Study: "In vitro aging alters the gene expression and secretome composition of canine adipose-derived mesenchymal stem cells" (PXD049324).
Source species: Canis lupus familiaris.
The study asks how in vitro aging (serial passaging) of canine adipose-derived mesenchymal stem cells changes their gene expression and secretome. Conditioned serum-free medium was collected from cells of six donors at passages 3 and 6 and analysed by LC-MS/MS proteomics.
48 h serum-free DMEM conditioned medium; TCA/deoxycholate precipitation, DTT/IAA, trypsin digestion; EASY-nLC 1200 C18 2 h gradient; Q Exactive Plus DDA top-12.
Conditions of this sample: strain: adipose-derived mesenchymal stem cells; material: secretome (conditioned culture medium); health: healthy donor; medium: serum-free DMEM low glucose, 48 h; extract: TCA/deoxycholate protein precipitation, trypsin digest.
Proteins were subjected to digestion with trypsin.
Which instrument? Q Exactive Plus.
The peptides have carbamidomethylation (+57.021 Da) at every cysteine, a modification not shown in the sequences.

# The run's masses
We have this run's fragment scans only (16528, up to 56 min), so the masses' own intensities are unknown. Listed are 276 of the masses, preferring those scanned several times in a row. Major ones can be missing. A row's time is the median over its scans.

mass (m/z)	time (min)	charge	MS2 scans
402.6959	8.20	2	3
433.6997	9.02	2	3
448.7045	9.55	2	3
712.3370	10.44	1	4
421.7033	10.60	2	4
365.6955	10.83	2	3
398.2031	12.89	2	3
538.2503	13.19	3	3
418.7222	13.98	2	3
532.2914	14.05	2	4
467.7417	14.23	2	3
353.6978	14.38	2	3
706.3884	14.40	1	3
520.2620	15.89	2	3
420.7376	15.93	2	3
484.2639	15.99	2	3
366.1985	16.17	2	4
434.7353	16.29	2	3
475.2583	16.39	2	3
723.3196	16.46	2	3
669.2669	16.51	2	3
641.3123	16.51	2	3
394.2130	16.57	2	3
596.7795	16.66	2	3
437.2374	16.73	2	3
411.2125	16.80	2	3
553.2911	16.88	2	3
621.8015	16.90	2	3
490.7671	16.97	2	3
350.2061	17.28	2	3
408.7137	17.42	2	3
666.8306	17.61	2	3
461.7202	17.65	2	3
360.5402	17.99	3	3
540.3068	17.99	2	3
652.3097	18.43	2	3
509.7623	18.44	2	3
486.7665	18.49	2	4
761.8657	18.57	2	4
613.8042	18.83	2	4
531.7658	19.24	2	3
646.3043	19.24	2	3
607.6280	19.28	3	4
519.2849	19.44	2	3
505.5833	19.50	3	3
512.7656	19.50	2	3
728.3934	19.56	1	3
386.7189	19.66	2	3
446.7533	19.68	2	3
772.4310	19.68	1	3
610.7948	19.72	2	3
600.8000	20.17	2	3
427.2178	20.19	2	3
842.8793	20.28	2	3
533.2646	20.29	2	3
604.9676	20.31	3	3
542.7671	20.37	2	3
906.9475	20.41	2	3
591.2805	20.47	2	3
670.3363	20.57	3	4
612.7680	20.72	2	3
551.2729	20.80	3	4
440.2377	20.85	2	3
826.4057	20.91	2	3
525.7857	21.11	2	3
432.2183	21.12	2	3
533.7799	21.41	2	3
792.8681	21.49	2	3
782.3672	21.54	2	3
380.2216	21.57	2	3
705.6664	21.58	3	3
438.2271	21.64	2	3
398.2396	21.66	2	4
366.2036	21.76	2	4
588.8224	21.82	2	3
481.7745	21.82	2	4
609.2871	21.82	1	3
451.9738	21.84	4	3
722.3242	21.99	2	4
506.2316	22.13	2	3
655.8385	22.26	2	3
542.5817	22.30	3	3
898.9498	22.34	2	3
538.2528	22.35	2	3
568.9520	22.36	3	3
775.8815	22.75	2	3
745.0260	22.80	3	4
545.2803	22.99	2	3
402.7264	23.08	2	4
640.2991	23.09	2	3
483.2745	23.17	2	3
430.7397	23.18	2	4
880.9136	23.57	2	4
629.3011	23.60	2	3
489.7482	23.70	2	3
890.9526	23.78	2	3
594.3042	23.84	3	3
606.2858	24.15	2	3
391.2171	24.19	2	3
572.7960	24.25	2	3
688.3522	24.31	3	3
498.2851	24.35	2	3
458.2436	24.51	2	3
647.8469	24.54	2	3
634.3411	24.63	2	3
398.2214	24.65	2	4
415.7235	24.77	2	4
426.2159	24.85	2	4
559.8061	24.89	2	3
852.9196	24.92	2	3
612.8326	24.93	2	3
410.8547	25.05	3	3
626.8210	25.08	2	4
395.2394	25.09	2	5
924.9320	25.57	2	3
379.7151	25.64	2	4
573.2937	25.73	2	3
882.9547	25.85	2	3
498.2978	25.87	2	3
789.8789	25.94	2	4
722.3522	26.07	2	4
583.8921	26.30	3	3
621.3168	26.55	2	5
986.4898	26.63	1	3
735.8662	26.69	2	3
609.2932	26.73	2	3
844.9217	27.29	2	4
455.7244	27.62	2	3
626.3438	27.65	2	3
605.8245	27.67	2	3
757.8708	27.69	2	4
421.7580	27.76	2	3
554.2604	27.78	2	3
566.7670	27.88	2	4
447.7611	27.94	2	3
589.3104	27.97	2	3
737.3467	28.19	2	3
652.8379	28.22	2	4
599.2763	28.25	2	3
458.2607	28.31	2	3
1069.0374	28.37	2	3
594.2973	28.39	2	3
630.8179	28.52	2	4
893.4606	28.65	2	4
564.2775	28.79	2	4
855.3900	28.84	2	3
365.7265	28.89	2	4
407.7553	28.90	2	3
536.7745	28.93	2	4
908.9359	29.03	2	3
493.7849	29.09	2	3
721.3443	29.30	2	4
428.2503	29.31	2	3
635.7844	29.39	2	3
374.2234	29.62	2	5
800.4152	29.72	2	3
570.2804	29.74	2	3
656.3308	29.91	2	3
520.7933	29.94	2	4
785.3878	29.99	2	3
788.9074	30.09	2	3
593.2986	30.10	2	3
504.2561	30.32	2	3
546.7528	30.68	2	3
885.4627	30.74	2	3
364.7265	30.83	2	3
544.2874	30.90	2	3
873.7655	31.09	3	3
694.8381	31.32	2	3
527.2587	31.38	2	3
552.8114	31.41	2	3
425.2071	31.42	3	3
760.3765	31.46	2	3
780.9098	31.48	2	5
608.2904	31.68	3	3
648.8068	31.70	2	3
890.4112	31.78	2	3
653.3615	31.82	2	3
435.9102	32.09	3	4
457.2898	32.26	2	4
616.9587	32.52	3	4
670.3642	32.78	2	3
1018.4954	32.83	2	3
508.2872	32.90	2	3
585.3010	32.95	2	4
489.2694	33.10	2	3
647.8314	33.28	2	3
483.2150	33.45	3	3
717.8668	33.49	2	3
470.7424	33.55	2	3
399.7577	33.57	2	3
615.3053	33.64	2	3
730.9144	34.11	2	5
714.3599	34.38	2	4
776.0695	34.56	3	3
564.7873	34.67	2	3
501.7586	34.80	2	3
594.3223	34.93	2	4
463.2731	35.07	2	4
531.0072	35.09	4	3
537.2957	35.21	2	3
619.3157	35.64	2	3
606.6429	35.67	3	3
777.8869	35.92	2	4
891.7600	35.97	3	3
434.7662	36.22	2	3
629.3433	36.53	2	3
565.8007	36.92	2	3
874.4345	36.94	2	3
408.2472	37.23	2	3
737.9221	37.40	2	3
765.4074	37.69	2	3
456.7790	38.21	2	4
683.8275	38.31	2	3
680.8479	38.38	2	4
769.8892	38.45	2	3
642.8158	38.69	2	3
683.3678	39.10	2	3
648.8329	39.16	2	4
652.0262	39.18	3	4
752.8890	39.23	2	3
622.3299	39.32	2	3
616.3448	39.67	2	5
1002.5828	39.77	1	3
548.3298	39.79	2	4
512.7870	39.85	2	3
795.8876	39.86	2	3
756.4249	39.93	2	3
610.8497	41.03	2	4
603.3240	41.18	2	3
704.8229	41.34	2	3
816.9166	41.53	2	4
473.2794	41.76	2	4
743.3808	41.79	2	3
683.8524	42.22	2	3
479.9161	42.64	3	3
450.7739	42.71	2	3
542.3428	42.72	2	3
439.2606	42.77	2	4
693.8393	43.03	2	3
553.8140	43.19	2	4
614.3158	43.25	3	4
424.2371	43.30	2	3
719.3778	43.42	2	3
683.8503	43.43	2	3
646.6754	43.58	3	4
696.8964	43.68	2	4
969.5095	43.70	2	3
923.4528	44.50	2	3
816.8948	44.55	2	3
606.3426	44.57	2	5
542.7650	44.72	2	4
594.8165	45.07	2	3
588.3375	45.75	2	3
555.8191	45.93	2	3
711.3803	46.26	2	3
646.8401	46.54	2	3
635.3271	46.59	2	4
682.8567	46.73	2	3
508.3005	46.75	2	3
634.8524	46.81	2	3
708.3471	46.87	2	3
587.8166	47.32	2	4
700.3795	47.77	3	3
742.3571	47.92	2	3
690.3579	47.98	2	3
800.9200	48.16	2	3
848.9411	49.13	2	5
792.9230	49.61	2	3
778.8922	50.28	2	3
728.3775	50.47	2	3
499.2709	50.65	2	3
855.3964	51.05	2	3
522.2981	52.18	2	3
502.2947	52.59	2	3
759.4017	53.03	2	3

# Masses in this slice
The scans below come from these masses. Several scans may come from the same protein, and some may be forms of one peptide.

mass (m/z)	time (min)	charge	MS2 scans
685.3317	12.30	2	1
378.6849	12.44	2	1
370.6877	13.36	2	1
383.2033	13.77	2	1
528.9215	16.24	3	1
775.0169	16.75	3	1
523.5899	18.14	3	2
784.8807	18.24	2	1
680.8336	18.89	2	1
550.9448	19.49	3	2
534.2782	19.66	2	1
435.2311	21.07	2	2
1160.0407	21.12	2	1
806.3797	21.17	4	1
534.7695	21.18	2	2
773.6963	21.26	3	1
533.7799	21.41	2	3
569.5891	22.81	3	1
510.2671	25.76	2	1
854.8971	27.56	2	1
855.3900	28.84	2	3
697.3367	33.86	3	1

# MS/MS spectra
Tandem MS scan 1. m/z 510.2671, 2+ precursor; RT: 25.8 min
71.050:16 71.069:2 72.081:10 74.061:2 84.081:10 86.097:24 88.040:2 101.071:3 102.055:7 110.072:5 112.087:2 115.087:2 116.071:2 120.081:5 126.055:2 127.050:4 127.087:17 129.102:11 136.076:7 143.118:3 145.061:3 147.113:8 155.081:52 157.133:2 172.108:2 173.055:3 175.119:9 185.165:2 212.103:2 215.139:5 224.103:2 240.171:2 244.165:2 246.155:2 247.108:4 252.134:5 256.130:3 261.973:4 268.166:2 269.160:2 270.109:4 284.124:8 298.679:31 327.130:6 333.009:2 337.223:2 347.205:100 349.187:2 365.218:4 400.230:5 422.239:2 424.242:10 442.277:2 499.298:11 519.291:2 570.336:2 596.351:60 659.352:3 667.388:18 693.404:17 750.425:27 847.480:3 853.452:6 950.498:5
Identified fragments:
86.097	immonium L/I
88.040	immonium D
112.087	immonium R-NH3
127.087	PG-CO internal
145.061	a2
155.081	PG internal
173.055	b2
175.119	y1
252.134	PGP internal
268.166	PGI internal
270.109	b3
298.679	y6 2+
327.130	b4
347.205	y7 2+
349.187	PGPP internal
365.218	PPGI internal
422.239	PGIPG internal
424.242	y9 2+
442.277	y4
499.298	y5
519.291	PGPPGI internal
596.351	y6
693.404	y7
750.425	y8
847.480	y9
Rank 1: GDPGPPGIPGR, 99%
Source protein: Collagen type III alpha 1 chain (COL3A1, A0A8C0MYN9)

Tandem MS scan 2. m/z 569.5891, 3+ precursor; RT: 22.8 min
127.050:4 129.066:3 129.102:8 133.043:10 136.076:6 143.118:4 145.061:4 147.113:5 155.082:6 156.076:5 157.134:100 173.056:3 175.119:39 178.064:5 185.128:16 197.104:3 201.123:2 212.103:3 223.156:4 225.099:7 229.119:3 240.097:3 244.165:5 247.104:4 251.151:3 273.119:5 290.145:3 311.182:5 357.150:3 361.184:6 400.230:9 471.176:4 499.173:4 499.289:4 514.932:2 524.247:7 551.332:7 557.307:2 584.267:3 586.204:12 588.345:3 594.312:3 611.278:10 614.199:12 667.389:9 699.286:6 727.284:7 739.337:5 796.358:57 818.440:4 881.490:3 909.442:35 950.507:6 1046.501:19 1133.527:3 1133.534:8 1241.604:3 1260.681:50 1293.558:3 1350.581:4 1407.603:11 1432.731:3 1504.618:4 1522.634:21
Identified fragments:
133.043	immonium C(cam)
136.076	immonium Y
145.061	DG-CO internal
157.134	a2
173.056	DG internal
175.119	y1
185.128	b2
197.104	SH-CO internal
201.123	ID-CO internal
223.156	HL-CO internal
225.099	SH internal
229.119	ID internal
251.151	HL internal
273.119	y2-NH3
290.145	y2
361.184	y3
524.247	y4
611.278	y5
739.337	y6
796.358	y7
909.442	y8
1046.501	y9
1133.534	y10
1293.558	y11
1350.581	y12
1407.603	y13
1504.618	y14-H2O
1522.634	y14
Rank 1: AIDGGCSHLGQSYADR, 99%
Source protein: Collagen type III alpha 1 chain (COL3A1, A0A8C0MYN9)

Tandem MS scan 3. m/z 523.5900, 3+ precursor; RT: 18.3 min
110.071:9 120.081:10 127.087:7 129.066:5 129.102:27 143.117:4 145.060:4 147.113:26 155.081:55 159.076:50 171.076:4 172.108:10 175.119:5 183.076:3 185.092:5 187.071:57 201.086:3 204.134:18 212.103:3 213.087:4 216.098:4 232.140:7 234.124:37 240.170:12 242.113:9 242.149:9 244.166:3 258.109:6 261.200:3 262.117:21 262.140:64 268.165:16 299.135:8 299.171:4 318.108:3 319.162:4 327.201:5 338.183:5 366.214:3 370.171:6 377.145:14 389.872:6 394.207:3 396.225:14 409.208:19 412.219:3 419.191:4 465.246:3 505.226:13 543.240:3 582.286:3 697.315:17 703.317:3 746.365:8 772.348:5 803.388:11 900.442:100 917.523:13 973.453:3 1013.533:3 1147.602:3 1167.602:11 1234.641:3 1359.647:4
Identified fragments:
129.102	y1-H2O
147.113	y1
159.076	a2
187.071	b2
204.134	y2
216.098	AGS internal
242.113	GSP internal
258.109	b3
268.165	PGI internal
299.135	GSPG internal
299.171	GP[+15.9949]K internal
319.162	y3
396.225	PGP[+15.9949]K internal
505.226	y5
543.240	P[+15.9949]KGED internal
582.286	PGP[+15.9949]KGE internal
703.317	b16-NH3 2+
746.365	y7
803.388	y8
900.442	y9
1013.533	y10
1167.602	y12
Rank 1: GEAGSPGIPGP[+15.9949]KGEDGK, 70%
Source protein: Collagen type III alpha 1 chain (COL3A1, A0A8C0MYN9), if the peptide is right

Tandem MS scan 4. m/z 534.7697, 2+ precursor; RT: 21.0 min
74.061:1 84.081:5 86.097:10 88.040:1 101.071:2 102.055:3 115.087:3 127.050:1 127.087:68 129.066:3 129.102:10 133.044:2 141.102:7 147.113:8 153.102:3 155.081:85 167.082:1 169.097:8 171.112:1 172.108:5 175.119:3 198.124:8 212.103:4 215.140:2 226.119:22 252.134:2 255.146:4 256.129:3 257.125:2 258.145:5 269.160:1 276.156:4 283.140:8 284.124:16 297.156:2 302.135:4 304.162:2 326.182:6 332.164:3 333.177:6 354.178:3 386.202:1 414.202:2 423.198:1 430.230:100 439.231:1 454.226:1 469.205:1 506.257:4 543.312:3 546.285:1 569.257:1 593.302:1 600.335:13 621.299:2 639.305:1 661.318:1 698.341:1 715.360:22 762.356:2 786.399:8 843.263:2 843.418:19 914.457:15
Identified fragments:
84.081	immonium K-NH3
86.097	immonium L/I
101.071	AG-CO internal
102.055	immonium E
127.087	a2
129.066	AG internal
129.102	y1-H2O
141.102	PA-CO internal
147.113	y1
155.081	b2
169.097	PA internal
171.112	GL internal
198.124	a3
226.119	b3
255.146	a4
258.145	y2-H2O
276.156	y2
283.140	b4
284.124	PGE internal
297.156	PAGA internal
326.182	a5
333.177	y3
354.178	b5
430.230	y4
469.205	b6
506.257	y11 2+
543.312	y5
600.335	y6
621.299	b8-H2O
639.305	b8
698.341	y7-NH3
715.360	y7
786.399	y8
843.418	y9
914.457	y10
Rank 1: GPAGAN[+0.9840]GLPGEK, 99%
Source protein: Collagen type III alpha 1 chain (COL3A1, A0A8C0MYN9)

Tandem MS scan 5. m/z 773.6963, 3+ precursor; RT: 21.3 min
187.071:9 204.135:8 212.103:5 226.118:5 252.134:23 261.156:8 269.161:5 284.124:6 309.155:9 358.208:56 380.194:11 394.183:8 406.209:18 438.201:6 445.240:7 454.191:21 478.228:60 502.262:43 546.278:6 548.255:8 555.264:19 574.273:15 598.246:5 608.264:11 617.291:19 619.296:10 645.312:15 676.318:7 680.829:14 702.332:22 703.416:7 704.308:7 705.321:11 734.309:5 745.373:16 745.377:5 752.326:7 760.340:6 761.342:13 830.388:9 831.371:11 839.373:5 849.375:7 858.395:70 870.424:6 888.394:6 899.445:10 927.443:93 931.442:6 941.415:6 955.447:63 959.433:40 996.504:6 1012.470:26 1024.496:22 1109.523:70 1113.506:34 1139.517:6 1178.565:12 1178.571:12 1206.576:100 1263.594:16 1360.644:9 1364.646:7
Identified fragments:
187.071	b2
204.135	y2
212.103	PGG internal
226.118	PQ internal
252.134	PGP internal
261.156	y3
284.124	b3
309.155	GPPG internal
358.208	y4
380.194	PGPQ internal
394.183	QGHA internal
406.209	PGPPG internal
438.201	b5
445.240	y5
454.191	PPGSN[+0.9840] internal
478.228	y11 2+
502.262	y6
548.255	PQGHAG internal
555.264	y13 2+
574.273	PGPQGH internal
617.291	y7
680.829	y16 2+
760.340	b8
761.342	y9
831.371	b9
858.395	y10
888.394	b10
931.442	a11
941.415	b11-H2O
955.447	y11
959.433	b11
1012.470	y12
1109.523	y13
1113.506	b13
1206.576	y14
1263.594	y15
1360.644	y16
1364.646	b16
Rank 1: GEPGPQGHAGAPGPPGPPGSN[+0.9840]GSPGGK, 99%
Source protein: Collagen type III alpha 1 chain (COL3A1, A0A8C0MYN9)

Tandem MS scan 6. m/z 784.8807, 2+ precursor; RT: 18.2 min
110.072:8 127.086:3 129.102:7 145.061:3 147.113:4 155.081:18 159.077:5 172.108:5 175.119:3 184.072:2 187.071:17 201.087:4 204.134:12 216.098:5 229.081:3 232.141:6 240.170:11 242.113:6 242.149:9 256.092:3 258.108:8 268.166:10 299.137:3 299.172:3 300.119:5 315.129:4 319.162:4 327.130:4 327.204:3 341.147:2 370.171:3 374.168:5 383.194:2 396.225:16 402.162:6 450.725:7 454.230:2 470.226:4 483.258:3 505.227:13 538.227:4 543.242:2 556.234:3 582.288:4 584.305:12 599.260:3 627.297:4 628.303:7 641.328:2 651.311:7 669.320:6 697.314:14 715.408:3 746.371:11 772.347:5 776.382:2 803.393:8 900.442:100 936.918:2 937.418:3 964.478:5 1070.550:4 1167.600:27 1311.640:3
Identified fragments:
127.086	PG-CO internal
129.102	y1-H2O
145.061	GS internal
147.113	y1
155.081	PG internal
159.077	a2
187.071	b2
201.087	EA internal
204.134	y2
216.098	AGS internal
242.113	GSP internal
242.149	P[+15.9949]K internal
258.108	b3
268.166	PGI internal
299.137	GSPG internal
299.172	GP[+15.9949]K internal
315.129	b4
319.162	y3
374.168	a5
396.225	PGP[+15.9949]K internal
402.162	b5
450.725	y9 2+
505.227	y5
538.227	b7-H2O
543.242	P[+15.9949]KGED internal
556.234	b7
582.288	PGP[+15.9949]KGE internal
584.305	y12 2+
641.328	a8
651.311	b8-H2O
669.320	b8
746.371	y7
803.393	y8
900.442	y9
1070.550	y11
1167.600	y12
1311.640	y14
Rank 1: GEAGSPGIPGP[+15.9949]KGEDGK, 65%
Source protein: Collagen type III alpha 1 chain (COL3A1, A0A8C0MYN9), if the peptide is right

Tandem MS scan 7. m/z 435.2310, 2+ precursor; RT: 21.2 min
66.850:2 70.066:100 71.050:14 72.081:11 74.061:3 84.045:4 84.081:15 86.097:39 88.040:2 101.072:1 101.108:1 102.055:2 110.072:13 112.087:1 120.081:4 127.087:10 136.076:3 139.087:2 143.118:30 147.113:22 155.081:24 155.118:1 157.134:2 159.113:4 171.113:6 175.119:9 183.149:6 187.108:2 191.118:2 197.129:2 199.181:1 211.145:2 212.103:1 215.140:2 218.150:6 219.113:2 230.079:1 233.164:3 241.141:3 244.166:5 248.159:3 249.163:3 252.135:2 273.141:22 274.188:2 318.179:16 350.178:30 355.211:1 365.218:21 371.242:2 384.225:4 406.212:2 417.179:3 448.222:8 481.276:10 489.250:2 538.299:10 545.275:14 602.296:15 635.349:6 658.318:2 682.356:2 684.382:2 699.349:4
Identified fragments:
70.066	immonium P
84.081	immonium K-NH3
86.097	immonium L/I
101.108	immonium K
127.087	PG-CO internal
143.118	a2
147.113	y1
155.081	PG internal
171.113	b2
183.149	LP-CO internal
211.145	LP internal
241.141	y5-CH4SO 2+
252.135	PGP internal
273.141	y5 2+
318.179	y7-CH4SO 2+
350.178	y7 2+
365.218	LPGP internal
384.225	y4-CH4SO
406.212	PGPPG internal
448.222	y4
481.276	y5-CH4SO
538.299	y6-CH4SO
545.275	y5
602.296	y6
635.349	y7-CH4SO
699.349	y7
Rank 1: GLPGPPGM[+15.9949]K, 95%
Source protein: Collagen type III alpha 1 chain (COL3A1, A0A8C0MYN9)

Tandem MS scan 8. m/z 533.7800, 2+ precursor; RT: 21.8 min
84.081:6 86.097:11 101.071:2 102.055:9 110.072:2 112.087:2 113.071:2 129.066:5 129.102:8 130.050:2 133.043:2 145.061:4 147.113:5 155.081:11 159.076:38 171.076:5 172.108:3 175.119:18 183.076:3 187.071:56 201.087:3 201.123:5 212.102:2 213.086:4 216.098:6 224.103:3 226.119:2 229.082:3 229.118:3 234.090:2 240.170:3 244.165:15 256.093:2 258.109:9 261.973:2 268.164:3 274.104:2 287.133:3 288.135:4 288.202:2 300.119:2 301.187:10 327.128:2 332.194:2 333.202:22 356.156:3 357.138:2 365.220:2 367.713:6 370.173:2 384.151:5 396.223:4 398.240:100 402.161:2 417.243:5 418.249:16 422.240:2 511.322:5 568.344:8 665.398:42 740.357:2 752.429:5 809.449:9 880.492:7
Identified fragments:
84.081	immonium K-NH3
86.097	immonium L/I
101.071	AG-CO internal
102.055	immonium E
129.066	AG internal
129.102	y1-H2O
145.061	GS internal
147.113	y1
155.081	PG internal
159.076	a2
183.076	EA-H2O internal
187.071	b2
201.087	EA internal
216.098	AGS internal
244.165	y2
258.109	b3
268.164	PGI internal
301.187	y3
333.202	y7 2+
365.220	PGIP internal
367.713	y8-H2O 2+
384.151	b5-H2O
396.223	y9-H2O 2+
398.240	y4
402.161	b5
422.240	PGIPG internal
511.322	y5
568.344	y6
665.398	y7
752.429	y8
809.449	y9
880.492	y10
Rank 1: GEAGSPGIPGPK, 99%
Source protein: Collagen type III alpha 1 chain (COL3A1, A0A8C0MYN9)

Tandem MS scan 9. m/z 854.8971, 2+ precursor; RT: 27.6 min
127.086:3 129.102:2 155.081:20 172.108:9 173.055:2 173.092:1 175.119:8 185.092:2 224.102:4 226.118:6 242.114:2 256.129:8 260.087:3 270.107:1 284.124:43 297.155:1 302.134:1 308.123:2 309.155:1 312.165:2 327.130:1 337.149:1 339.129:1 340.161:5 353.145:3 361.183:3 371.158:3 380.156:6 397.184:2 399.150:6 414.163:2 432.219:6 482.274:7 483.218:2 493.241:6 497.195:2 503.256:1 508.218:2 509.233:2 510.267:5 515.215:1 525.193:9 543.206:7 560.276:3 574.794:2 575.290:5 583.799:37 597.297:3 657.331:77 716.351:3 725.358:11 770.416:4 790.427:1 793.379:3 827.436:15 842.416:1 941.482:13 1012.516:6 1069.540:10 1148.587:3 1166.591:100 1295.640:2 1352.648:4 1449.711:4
Identified fragments:
127.086	PG-CO internal
155.081	PG internal
173.055	b2
175.119	y1
185.092	SP internal
224.102	GSP-H2O internal
226.118	PGA internal
242.114	GSP internal
260.087	b3
284.124	PGE internal
297.155	PGAA internal
339.129	b4-H2O
340.161	PGAN internal
361.183	y3
371.158	SPGE internal
397.184	PGANG internal
414.163	b5
432.219	y4
483.218	PGAAGE internal
503.256	y5
509.233	PGEPGA internal
510.267	PGANGL internal
525.193	b6-H2O
543.206	b6
560.276	y6
574.794	y13-H2O 2+
575.290	y13-NH3 2+
583.799	y13 2+
657.331	y7
716.351	y16-H2O 2+
725.358	y16 2+
770.416	y8
827.436	y9
941.482	y10
1012.516	y11
1069.540	y12
1148.587	y13-H2O
1166.591	y13
1295.640	y14
1352.648	y15
1449.711	y16
Rank 1: DGSPGEPGANGLPGAAGER, 99%
Source protein: Collagen type III alpha 1 chain (COL3A1, A0A8C0MYN9)

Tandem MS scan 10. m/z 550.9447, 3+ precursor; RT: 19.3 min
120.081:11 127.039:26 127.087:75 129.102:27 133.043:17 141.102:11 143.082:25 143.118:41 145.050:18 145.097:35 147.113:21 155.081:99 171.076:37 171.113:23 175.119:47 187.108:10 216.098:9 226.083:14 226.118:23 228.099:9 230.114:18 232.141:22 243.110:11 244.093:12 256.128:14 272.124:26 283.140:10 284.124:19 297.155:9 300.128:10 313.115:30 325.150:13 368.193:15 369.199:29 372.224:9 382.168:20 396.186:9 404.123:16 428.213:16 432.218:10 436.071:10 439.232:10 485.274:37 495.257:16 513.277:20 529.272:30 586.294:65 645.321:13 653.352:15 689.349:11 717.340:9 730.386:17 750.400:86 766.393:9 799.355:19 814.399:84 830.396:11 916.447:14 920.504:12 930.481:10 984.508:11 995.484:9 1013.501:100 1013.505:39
Identified fragments: none
Rank 1: no reliable match

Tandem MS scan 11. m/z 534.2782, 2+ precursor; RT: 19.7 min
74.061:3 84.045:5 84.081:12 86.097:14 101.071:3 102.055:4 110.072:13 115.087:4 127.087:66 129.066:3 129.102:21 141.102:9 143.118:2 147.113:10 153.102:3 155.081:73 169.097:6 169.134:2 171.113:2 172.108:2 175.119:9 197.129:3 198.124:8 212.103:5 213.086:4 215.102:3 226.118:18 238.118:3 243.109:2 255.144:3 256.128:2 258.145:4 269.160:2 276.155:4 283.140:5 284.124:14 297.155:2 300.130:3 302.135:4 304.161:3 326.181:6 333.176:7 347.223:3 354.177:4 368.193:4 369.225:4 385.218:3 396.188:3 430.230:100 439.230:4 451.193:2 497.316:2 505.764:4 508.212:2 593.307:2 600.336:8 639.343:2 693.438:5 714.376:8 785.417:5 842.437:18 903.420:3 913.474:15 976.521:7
Against scan 4, this peptide measures about 0.98 Da lighter. Recurring here: scan 4's b3, b4, b5, y1, y2, y3, y4 and y6. Moved by the same mass, divided by the ion's charge: that scan's y7 to 714.376, y8 to 785.417, y9 to 842.437, y10 to 913.474, y11 2+ to 505.764.
Identified fragments:
84.045	immonium E-H2O
84.081	immonium K-NH3
86.097	immonium L/I
101.071	AG-CO internal
102.055	immonium E
127.087	a2
129.066	AG internal
129.102	y1-H2O
141.102	PA-CO internal
143.118	GL-CO internal
147.113	y1
155.081	b2
169.097	PA internal
171.113	GL internal
198.124	a3
226.118	b3
243.109	GAN internal
255.144	a4
258.145	y2-H2O
276.155	y2
283.140	b4
284.124	PGE internal
297.155	PAGA internal
300.130	GANG internal
326.181	a5
333.176	y3
354.177	b5
430.230	y4
451.193	b6-NH3
505.764	y11 2+
508.212	b7-NH3
600.336	y6
714.376	y7
785.417	y8
842.437	y9
913.474	y10
Rank 1: GPAGANGLPGEK, 99%
Source protein: Collagen type III alpha 1 chain (COL3A1, A0A8C0MYN9)

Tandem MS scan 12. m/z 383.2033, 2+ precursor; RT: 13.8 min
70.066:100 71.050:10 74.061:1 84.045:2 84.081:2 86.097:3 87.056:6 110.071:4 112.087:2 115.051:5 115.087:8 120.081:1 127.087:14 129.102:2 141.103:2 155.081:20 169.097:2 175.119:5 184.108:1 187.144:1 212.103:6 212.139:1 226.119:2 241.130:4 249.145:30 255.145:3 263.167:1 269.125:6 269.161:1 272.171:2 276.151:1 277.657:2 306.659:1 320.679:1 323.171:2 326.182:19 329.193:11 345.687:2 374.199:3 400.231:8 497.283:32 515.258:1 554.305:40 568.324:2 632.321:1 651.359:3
Identified fragments:
70.066	immonium P
87.056	a2
112.087	immonium R-NH3
115.051	b2
127.087	GP-CO internal
141.103	PA-CO internal
155.081	GP internal
169.097	PA internal
175.119	y1
184.108	a3
212.103	b3
226.119	GPA internal
241.130	a4
249.145	y5 2+
255.145	y2-NH3
269.125	b4
272.171	y2
277.657	y6 2+
323.171	PGPA internal
326.182	y7 2+
329.193	y3
374.199	parent-H2O 2+
400.231	y4
497.283	y5
554.305	y6
651.359	y7
Rank 1: GGPGPAGPR, 99%
Source protein: Collagen type III alpha 1 chain (COL3A1, A0A8C0MYN9)

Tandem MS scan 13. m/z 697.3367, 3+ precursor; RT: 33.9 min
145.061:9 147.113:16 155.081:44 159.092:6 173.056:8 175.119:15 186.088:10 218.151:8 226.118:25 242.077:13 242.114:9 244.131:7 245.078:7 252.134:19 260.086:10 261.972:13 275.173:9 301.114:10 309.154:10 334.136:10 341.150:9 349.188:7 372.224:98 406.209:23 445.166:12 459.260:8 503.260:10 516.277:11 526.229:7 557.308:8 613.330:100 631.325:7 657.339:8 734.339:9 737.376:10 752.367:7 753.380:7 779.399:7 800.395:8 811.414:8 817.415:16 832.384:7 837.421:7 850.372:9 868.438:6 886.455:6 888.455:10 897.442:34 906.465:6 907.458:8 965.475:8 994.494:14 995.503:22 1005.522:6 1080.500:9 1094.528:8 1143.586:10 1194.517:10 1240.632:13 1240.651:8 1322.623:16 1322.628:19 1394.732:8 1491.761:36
Identified fragments:
145.061	b2
147.113	y1
155.081	PG internal
173.056	DG internal
186.088	GQ internal
218.151	y2
226.118	QP internal
242.077	b3-H2O
242.114	PGS internal
252.134	PGP internal
260.086	b3
275.173	y3
301.114	DGQ internal
309.154	GPPG internal
349.188	PGPP internal
372.224	y4
406.209	PGPPG internal
445.166	b5
459.260	y5
503.260	PGPPGP internal
516.277	y6
613.330	y7
737.376	y17-H2O 2+
800.395	y9-NH3
817.415	y9
850.372	b10
888.455	y10
907.458	y21-NH3 2+
1143.586	y13
1240.632	y14
1394.732	y16
1491.761	y17
Rank 1: GSDGQPGPPGPPGTAGFPGSPGAK, 99%
Source protein: Collagen type III alpha 1 chain (COL3A1, A0A8C0MYN9)

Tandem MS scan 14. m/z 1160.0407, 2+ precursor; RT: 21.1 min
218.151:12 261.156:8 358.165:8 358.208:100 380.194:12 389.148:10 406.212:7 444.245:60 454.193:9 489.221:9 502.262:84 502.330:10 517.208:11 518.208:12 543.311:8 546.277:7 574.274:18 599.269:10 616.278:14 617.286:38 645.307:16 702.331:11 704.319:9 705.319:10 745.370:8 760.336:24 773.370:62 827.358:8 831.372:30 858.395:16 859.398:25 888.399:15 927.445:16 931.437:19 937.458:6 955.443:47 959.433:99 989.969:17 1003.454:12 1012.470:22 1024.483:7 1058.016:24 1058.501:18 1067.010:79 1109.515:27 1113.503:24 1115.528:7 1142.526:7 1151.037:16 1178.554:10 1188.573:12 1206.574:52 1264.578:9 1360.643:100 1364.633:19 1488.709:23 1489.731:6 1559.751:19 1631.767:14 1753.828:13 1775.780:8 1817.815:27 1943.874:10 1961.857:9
The same neutral mass as scan 5, at another charge and at about the same time. Shared peaks include scan 5's y6, y7, y10, y11, y12, y13, y14 and y16.
Identified fragments:
261.156	y3
358.208	y4
380.194	PGPQ internal
454.193	PPGSN[+0.9840] internal
502.262	y6
574.274	PGPQGH internal
617.286	y7
645.307	b15-H2O 2+
704.319	y8
760.336	b8
831.372	b9
858.395	y10
888.399	b10
931.437	a11
955.443	y11
959.433	b11
989.969	y23 2+
1012.470	y12
1058.501	y25-NH3 2+
1067.010	y25 2+
1109.515	y13
1113.503	b13
1151.037	parent-H2O 2+
1188.573	y14-H2O
1206.574	y14
1360.643	y16
1364.633	b16
1488.709	y18
1559.751	y19
1753.828	y21
1817.815	b21
1943.874	b23-H2O
1961.857	b23
Rank 1: GEPGPQGHAGAPGPPGPPGSN[+0.9840]GSPGGK, 99%
Source protein: Collagen type III alpha 1 chain (COL3A1, A0A8C0MYN9)

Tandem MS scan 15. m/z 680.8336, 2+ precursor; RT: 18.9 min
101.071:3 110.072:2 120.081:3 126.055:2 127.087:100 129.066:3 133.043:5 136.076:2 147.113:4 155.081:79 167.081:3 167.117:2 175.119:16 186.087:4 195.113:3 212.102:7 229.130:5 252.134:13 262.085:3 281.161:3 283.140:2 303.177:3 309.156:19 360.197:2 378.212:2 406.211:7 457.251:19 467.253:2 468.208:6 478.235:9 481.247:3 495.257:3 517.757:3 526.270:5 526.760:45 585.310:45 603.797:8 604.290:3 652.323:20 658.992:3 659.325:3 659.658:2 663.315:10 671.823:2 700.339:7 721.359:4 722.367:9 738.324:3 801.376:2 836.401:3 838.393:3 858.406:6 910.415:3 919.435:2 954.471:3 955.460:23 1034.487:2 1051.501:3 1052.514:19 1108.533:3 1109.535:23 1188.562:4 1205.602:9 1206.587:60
Identified fragments:
101.071	immonium Q
127.087	a2
129.066	GA internal
155.081	b2
167.117	PP-CO internal
175.119	y1
186.087	GQ internal
195.113	PP internal
252.134	b3
281.161	a4
283.140	PGQ internal
303.177	y2
309.156	b4
360.197	y3
378.212	a5
406.211	b5
457.251	y4
468.208	PPGTN[+0.9840] internal
478.235	y10 2+
517.757	y11-H2O 2+
526.760	y11 2+
585.310	y6
603.797	y13 2+
652.323	y14 2+
671.823	parent-H2O 2+
700.339	y7
858.406	y9
955.460	y10
1052.514	y11
1109.535	y12
1206.587	y13
Rank 1: GPPGPPGTN[+0.9840]GAPGQR, 99%
Source protein: Collagen type III alpha 1 chain (COL3A1, A0A8C0MYN9)

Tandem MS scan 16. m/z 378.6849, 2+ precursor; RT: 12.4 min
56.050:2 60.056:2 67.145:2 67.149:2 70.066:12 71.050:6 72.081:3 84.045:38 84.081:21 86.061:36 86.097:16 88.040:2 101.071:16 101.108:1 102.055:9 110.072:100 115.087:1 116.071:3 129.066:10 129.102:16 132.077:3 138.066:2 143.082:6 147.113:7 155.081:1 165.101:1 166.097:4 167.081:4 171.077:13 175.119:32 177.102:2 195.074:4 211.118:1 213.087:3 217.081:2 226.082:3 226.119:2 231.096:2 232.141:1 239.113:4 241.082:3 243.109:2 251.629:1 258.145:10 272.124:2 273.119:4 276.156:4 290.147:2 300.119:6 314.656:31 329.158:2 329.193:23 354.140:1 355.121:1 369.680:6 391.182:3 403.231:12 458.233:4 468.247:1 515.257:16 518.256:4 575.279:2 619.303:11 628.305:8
Identified fragments:
70.066	immonium P
84.045	immonium E-H2O
101.071	a2
102.055	immonium E
129.066	b2
175.119	y1
232.141	y2
300.119	P[+15.9949]GE internal
314.656	y6 2+
329.193	y3
369.680	parent-H2O 2+
458.233	y4
515.257	y5
628.305	y6
Rank 1: GAP[+15.9949]GEPGR, 75%
Source protein: Collagen type III alpha 1 chain (COL3A1, A0A8C0MYN9), if the peptide is right

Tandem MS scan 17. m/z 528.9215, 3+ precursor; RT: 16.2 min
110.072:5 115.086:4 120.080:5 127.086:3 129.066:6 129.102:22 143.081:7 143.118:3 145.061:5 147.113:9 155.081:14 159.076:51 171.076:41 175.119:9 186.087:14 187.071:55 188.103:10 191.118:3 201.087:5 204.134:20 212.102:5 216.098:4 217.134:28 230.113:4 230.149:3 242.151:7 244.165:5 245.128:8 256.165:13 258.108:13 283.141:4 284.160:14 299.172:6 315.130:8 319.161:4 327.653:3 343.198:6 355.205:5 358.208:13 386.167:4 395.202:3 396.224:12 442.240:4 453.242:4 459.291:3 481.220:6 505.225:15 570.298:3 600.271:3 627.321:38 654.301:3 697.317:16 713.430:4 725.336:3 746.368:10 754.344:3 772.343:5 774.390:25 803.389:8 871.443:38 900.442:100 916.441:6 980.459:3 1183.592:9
Relative to scan 8, the neutral mass is about 518.20 Da heavier. Shared peaks include that scan's b2, b3 and y1. Moved by the same mass: that scan's y7 to 1183.592 (y12 here).
Identified fragments:
129.102	y1-H2O
147.113	y1
159.076	a2
187.071	b2
204.134	y2
216.098	AGS internal
230.113	a3
258.108	b3
284.160	P[+15.9949]GI internal
299.172	GP[+15.9949]K internal
315.130	b4
319.161	y3
396.224	PGP[+15.9949]K internal
453.242	PGP[+15.9949]KG internal
505.225	y5
746.368	y7
803.389	y8
900.442	y9
1183.592	y12
Rank 1: GEAGSP[+15.9949]GIPGP[+15.9949]KGEDGK, 70%
Source protein: Collagen type III alpha 1 chain (COL3A1, A0A8C0MYN9), if the peptide is right

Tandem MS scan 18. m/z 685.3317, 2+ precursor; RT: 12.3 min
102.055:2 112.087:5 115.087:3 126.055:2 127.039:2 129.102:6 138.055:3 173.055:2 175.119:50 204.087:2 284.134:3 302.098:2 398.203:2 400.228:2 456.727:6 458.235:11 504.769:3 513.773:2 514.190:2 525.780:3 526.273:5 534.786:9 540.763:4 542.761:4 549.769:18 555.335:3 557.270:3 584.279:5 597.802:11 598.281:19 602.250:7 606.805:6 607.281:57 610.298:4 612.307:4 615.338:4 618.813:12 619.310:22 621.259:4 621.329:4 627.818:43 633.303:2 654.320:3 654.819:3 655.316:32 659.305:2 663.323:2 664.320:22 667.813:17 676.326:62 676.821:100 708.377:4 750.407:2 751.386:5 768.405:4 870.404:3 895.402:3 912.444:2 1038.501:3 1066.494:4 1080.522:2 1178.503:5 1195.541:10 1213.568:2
Identified fragments:
102.055	immonium E
112.087	immonium R-NH3
173.055	b2
175.119	y1
302.098	b3
458.235	y4
525.780	y10-H2O 2+
526.273	y10-NH3 2+
534.786	y10 2+
598.281	b12 2+
602.250	b6
618.813	y12-H2O 2+
619.310	y12-NH3 2+
627.818	y12 2+
676.326	parent-H2O 2+
676.821	parent-NH3 2+
750.407	y7-H2O
751.386	y7-NH3
768.405	y7
895.402	b9-NH3
1038.501	a11
1066.494	b11
1178.503	b12-NH3
1195.541	b12
Rank 1: DGESGRPGRPGER, 99%
Source protein: Collagen type III alpha 1 chain (COL3A1, A0A8C0MYN9)

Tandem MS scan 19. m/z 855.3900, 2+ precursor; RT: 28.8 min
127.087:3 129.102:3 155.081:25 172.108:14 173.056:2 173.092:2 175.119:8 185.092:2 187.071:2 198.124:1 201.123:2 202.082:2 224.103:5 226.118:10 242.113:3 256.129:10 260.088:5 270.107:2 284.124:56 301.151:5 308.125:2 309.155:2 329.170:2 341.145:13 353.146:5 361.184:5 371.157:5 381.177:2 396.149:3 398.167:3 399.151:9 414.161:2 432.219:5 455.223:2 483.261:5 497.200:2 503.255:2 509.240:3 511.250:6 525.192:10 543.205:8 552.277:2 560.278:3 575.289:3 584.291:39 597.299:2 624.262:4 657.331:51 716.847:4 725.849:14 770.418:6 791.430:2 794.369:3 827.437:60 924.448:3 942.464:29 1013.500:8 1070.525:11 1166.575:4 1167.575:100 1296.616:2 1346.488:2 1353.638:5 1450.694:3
Against scan 9, this peptide measures about 0.99 Da heavier. Shared peaks include that scan's y1, y3, y4, y5, y6, y7, y8 and y9. Moved by the same mass, divided by the ion's charge: that scan's y10 to 942.464, y11 to 1013.500, y12 to 1070.525, y13 to 1167.575, y13 2+ to 584.291.
Identified fragments:
127.087	PG-CO internal
155.081	PG internal
173.056	b2
175.119	y1
185.092	SP internal
187.071	GE internal
224.103	GSP-H2O internal
226.118	PGA internal
242.113	GSP internal
260.088	b3
284.124	PGE internal
341.145	GEPG internal
361.184	y3
371.157	SPGE internal
381.177	PGEP internal
396.149	b5-H2O
398.167	PGAN[+0.9840]G internal
414.161	b5
432.219	y4
503.255	y5
511.250	PGAN[+0.9840]GL internal
525.192	b6-H2O
543.205	b6
560.278	y6
575.289	y13-H2O 2+
584.291	y13 2+
657.331	y7
716.847	y16-H2O 2+
725.849	y16 2+
770.418	y8
827.437	y9
924.448	y10-H2O
942.464	y10
1013.500	y11
1070.525	y12
1167.575	y13
1296.616	y14
1353.638	y15
1450.694	y16
Rank 1: DGSPGEPGAN[+0.9840]GLPGAAGER, 99%
Source protein: Collagen type III alpha 1 chain (COL3A1, A0A8C0MYN9)

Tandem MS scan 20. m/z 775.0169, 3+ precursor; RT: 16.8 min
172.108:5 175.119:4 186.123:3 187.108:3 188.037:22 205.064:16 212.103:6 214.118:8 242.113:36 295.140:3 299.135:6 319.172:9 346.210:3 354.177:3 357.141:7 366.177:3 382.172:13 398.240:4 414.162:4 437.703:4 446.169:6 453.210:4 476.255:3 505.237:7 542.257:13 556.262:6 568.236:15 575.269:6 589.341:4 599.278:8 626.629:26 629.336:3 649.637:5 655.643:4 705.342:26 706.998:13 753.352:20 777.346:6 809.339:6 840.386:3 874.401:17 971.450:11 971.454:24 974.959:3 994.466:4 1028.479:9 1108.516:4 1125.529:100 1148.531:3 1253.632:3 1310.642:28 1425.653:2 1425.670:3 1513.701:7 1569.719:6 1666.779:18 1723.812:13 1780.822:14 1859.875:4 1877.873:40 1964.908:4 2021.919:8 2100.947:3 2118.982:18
Identified fragments:
175.119	y1
186.123	GK internal
205.064	b2
212.103	PGG internal
242.113	PGS internal
295.140	b4-CH4SO
299.135	GSPG internal
319.172	y3
357.141	PGSD internal
366.177	PGGPG internal
382.172	b5-CH4SO
414.162	PGSDG internal
437.703	y9 2+
446.169	b5
453.210	PGSPGG internal
505.237	y5
542.257	PGSDGK internal
706.998	y24 3+
777.346	y8
874.401	y9
971.454	y10
1028.479	y11
1125.529	y12
1253.632	y13
1310.642	y14
1425.670	y15
1569.719	y17
1666.779	y18
1723.812	y19
1780.822	y20
1859.875	y21-H2O
1877.873	y21
1964.908	y22
2021.919	y23
2118.982	y24
Rank 1: GM[+15.9949]PGSPGGPGSDGKPGPPGSQGESGR, 95%
Source protein: Collagen type III alpha 1 chain (COL3A1, A0A8C0MYN9)

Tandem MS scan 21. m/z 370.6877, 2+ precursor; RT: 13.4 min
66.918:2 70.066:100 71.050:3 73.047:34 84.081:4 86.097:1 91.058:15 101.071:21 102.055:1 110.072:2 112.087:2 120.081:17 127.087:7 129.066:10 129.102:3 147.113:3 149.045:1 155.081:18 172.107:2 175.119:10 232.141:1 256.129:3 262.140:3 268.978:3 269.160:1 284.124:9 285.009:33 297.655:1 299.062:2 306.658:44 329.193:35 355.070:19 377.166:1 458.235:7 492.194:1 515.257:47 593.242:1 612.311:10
Identified fragments:
70.066	immonium P
101.071	a2
102.055	immonium E
112.087	immonium R-NH3
127.087	PG-CO internal
129.066	b2
155.081	PG internal
175.119	y1
232.141	y2
284.124	PGE internal
297.655	y6-H2O 2+
306.658	y6 2+
329.193	y3
458.235	y4
515.257	y5
612.311	y6
Rank 1: GAPGEPGR, 95%
Source protein: Collagen type III alpha 1 chain (COL3A1, A0A8C0MYN9)

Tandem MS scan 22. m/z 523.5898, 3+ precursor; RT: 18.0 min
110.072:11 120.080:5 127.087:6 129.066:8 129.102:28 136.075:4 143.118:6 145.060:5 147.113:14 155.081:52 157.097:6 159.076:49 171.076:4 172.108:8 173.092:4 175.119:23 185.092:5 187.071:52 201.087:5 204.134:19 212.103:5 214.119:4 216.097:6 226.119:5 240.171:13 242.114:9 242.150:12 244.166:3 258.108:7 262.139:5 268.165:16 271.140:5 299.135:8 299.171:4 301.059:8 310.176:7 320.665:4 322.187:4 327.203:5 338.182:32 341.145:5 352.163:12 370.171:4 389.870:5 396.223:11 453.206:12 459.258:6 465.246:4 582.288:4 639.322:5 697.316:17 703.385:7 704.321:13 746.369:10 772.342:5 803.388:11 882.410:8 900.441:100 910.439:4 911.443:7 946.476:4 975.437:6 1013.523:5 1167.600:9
Relative to scan 8, the neutral mass is about 502.20 Da heavier. The peaks in common include that scan's b2, b3 and y1. Moved by the same mass: scan 8's y2 to 746.369 (y7 here), y3 to 803.388 (y8 here), y4 to 900.441 (y9 here), y5 to 1013.523 (y10 here), y7 to 1167.600 (y12 here).
Identified fragments:
129.102	y1-H2O
147.113	y1
159.076	a2
187.071	b2
204.134	y2
216.097	AGS internal
242.114	GSP internal
258.108	b3
268.165	PGI internal
299.135	GSPG internal
299.171	GP[+15.9949]K internal
396.223	PGP[+15.9949]K internal
582.288	PGP[+15.9949]KGE internal
746.369	y7
803.388	y8
900.441	y9
1013.523	y10
1167.600	y12
Rank 1: GEAGSPGIPGP[+15.9949]KGEDGK, 70%
Source protein: Collagen type III alpha 1 chain (COL3A1, A0A8C0MYN9), if the peptide is right

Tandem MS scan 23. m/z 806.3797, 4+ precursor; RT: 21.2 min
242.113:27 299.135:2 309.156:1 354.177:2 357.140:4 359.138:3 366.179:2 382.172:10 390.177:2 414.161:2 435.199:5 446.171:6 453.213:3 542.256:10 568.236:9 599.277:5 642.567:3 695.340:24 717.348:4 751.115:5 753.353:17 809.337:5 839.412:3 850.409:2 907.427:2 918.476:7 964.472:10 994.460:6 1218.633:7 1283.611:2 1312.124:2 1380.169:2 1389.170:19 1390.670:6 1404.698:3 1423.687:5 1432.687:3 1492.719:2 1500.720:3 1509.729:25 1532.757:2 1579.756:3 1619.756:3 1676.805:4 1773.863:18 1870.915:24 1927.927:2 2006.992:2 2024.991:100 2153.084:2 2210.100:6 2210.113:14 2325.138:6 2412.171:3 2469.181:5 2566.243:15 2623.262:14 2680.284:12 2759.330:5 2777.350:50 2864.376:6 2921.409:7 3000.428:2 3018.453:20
Against scan 20, the neutral mass is about 899.46 Da heavier. The peaks in common include scan 20's b5. Shifted by that mass: scan 20's y3 to 1218.633 (y13 here), y5 to 1404.698 (y15 here), y8 to 1676.805 (y18 here), y9 to 1773.863 (y19 here), y10 to 1870.915 (y20 here).
Identified fragments:
242.113	PGS internal
299.135	GSPG internal
309.156	PGGP internal
357.140	PGSD internal
359.138	b4
366.179	PGGPG internal
382.172	b5-CH4SO
414.161	PGSDG internal
446.171	b5
453.213	PGSPGG internal
542.256	PGSDGK internal
918.476	y10
964.472	y21 2+
1218.633	y13
1283.611	y28 2+
1312.124	y29 2+
1380.169	y31-H2O 2+
1389.170	y31 2+
1404.698	y15
1423.687	y32-H2O 2+
1432.687	y32 2+
1500.720	y34-H2O 2+
1509.729	y34 2+
1532.757	y16
1676.805	y18
1773.863	y19
1870.915	y20
1927.927	y21
2006.992	y22-H2O
2024.991	y22
2153.084	y23
2210.100	y24
2325.138	y25
2412.171	y26
2469.181	y27
2566.243	y28
2623.262	y29
2680.284	y30
2759.330	y31-H2O
2777.350	y31
2864.376	y32
2921.409	y33
3000.428	y34-H2O
3018.453	y34
Rank 1: GM[+15.9949]PGSPGGPGSDGKPGPPGSQGESGRPGPPGPSGPR, 99%
Source protein: Collagen type III alpha 1 chain (COL3A1, A0A8C0MYN9)

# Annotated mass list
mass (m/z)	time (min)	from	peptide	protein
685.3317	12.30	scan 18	DGESGRPGRPGER	COL3A1
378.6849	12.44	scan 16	GAP[+15.9949]GEPGR (uncertain)	COL3A1, if the peptide is right
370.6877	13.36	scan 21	GAPGEPGR	COL3A1
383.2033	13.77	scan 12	GGPGPAGPR	COL3A1
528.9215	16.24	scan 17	GEAGSP[+15.9949]GIPGP[+15.9949]KGEDGK (uncertain)	COL3A1, if the peptide is right
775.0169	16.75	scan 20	GM[+15.9949]PGSPGGPGSDGKPGPPGSQGESGR	COL3A1
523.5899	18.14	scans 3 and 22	GEAGSPGIPGP[+15.9949]KGEDGK (uncertain)	COL3A1, if the peptide is right
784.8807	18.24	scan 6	GEAGSPGIPGP[+15.9949]KGEDGK (uncertain)	COL3A1, if the peptide is right
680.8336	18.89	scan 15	GPPGPPGTN[+0.9840]GAPGQR	COL3A1
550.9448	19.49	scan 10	unlabelled	-
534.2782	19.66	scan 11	GPAGANGLPGEK	COL3A1
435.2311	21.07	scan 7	GLPGPPGM[+15.9949]K	COL3A1
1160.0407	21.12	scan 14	GEPGPQGHAGAPGPPGPPGSN[+0.9840]GSPGGK	COL3A1
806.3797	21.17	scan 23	GM[+15.9949]PGSPGGPGSDGKPGPPGSQGESGRPGPPGPSGPR	COL3A1
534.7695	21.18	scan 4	GPAGAN[+0.9840]GLPGEK	COL3A1
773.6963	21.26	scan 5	GEPGPQGHAGAPGPPGPPGSN[+0.9840]GSPGGK	COL3A1
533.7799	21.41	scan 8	GEAGSPGIPGPK	COL3A1
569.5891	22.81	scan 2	AIDGGCSHLGQSYADR	COL3A1
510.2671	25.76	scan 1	GDPGPPGIPGR	COL3A1
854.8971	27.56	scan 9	DGSPGEPGANGLPGAAGER	COL3A1
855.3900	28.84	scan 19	DGSPGEPGAN[+0.9840]GLPGAAGER	COL3A1
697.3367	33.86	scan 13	GSDGQPGPPGPPGTAGFPGSPGAK	COL3A1

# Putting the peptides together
- Scans 1, 2, 4, 5, 7, 8, 9, 11, 12, 13, 14, 15, 18, 19, 20, 21 and 23: 14 peptides of Collagen type III alpha 1 chain (COL3A1, A0A8C0MYN9). These scans cover residues 27-42, 109-119, 230-251, 327-350, 369-395, 414-428, 450-461, 467-485, 492-503, 510-526 and 537-572 of its 1465 residues. Scans 3, 6, 16, 17 and 22 may belong here too.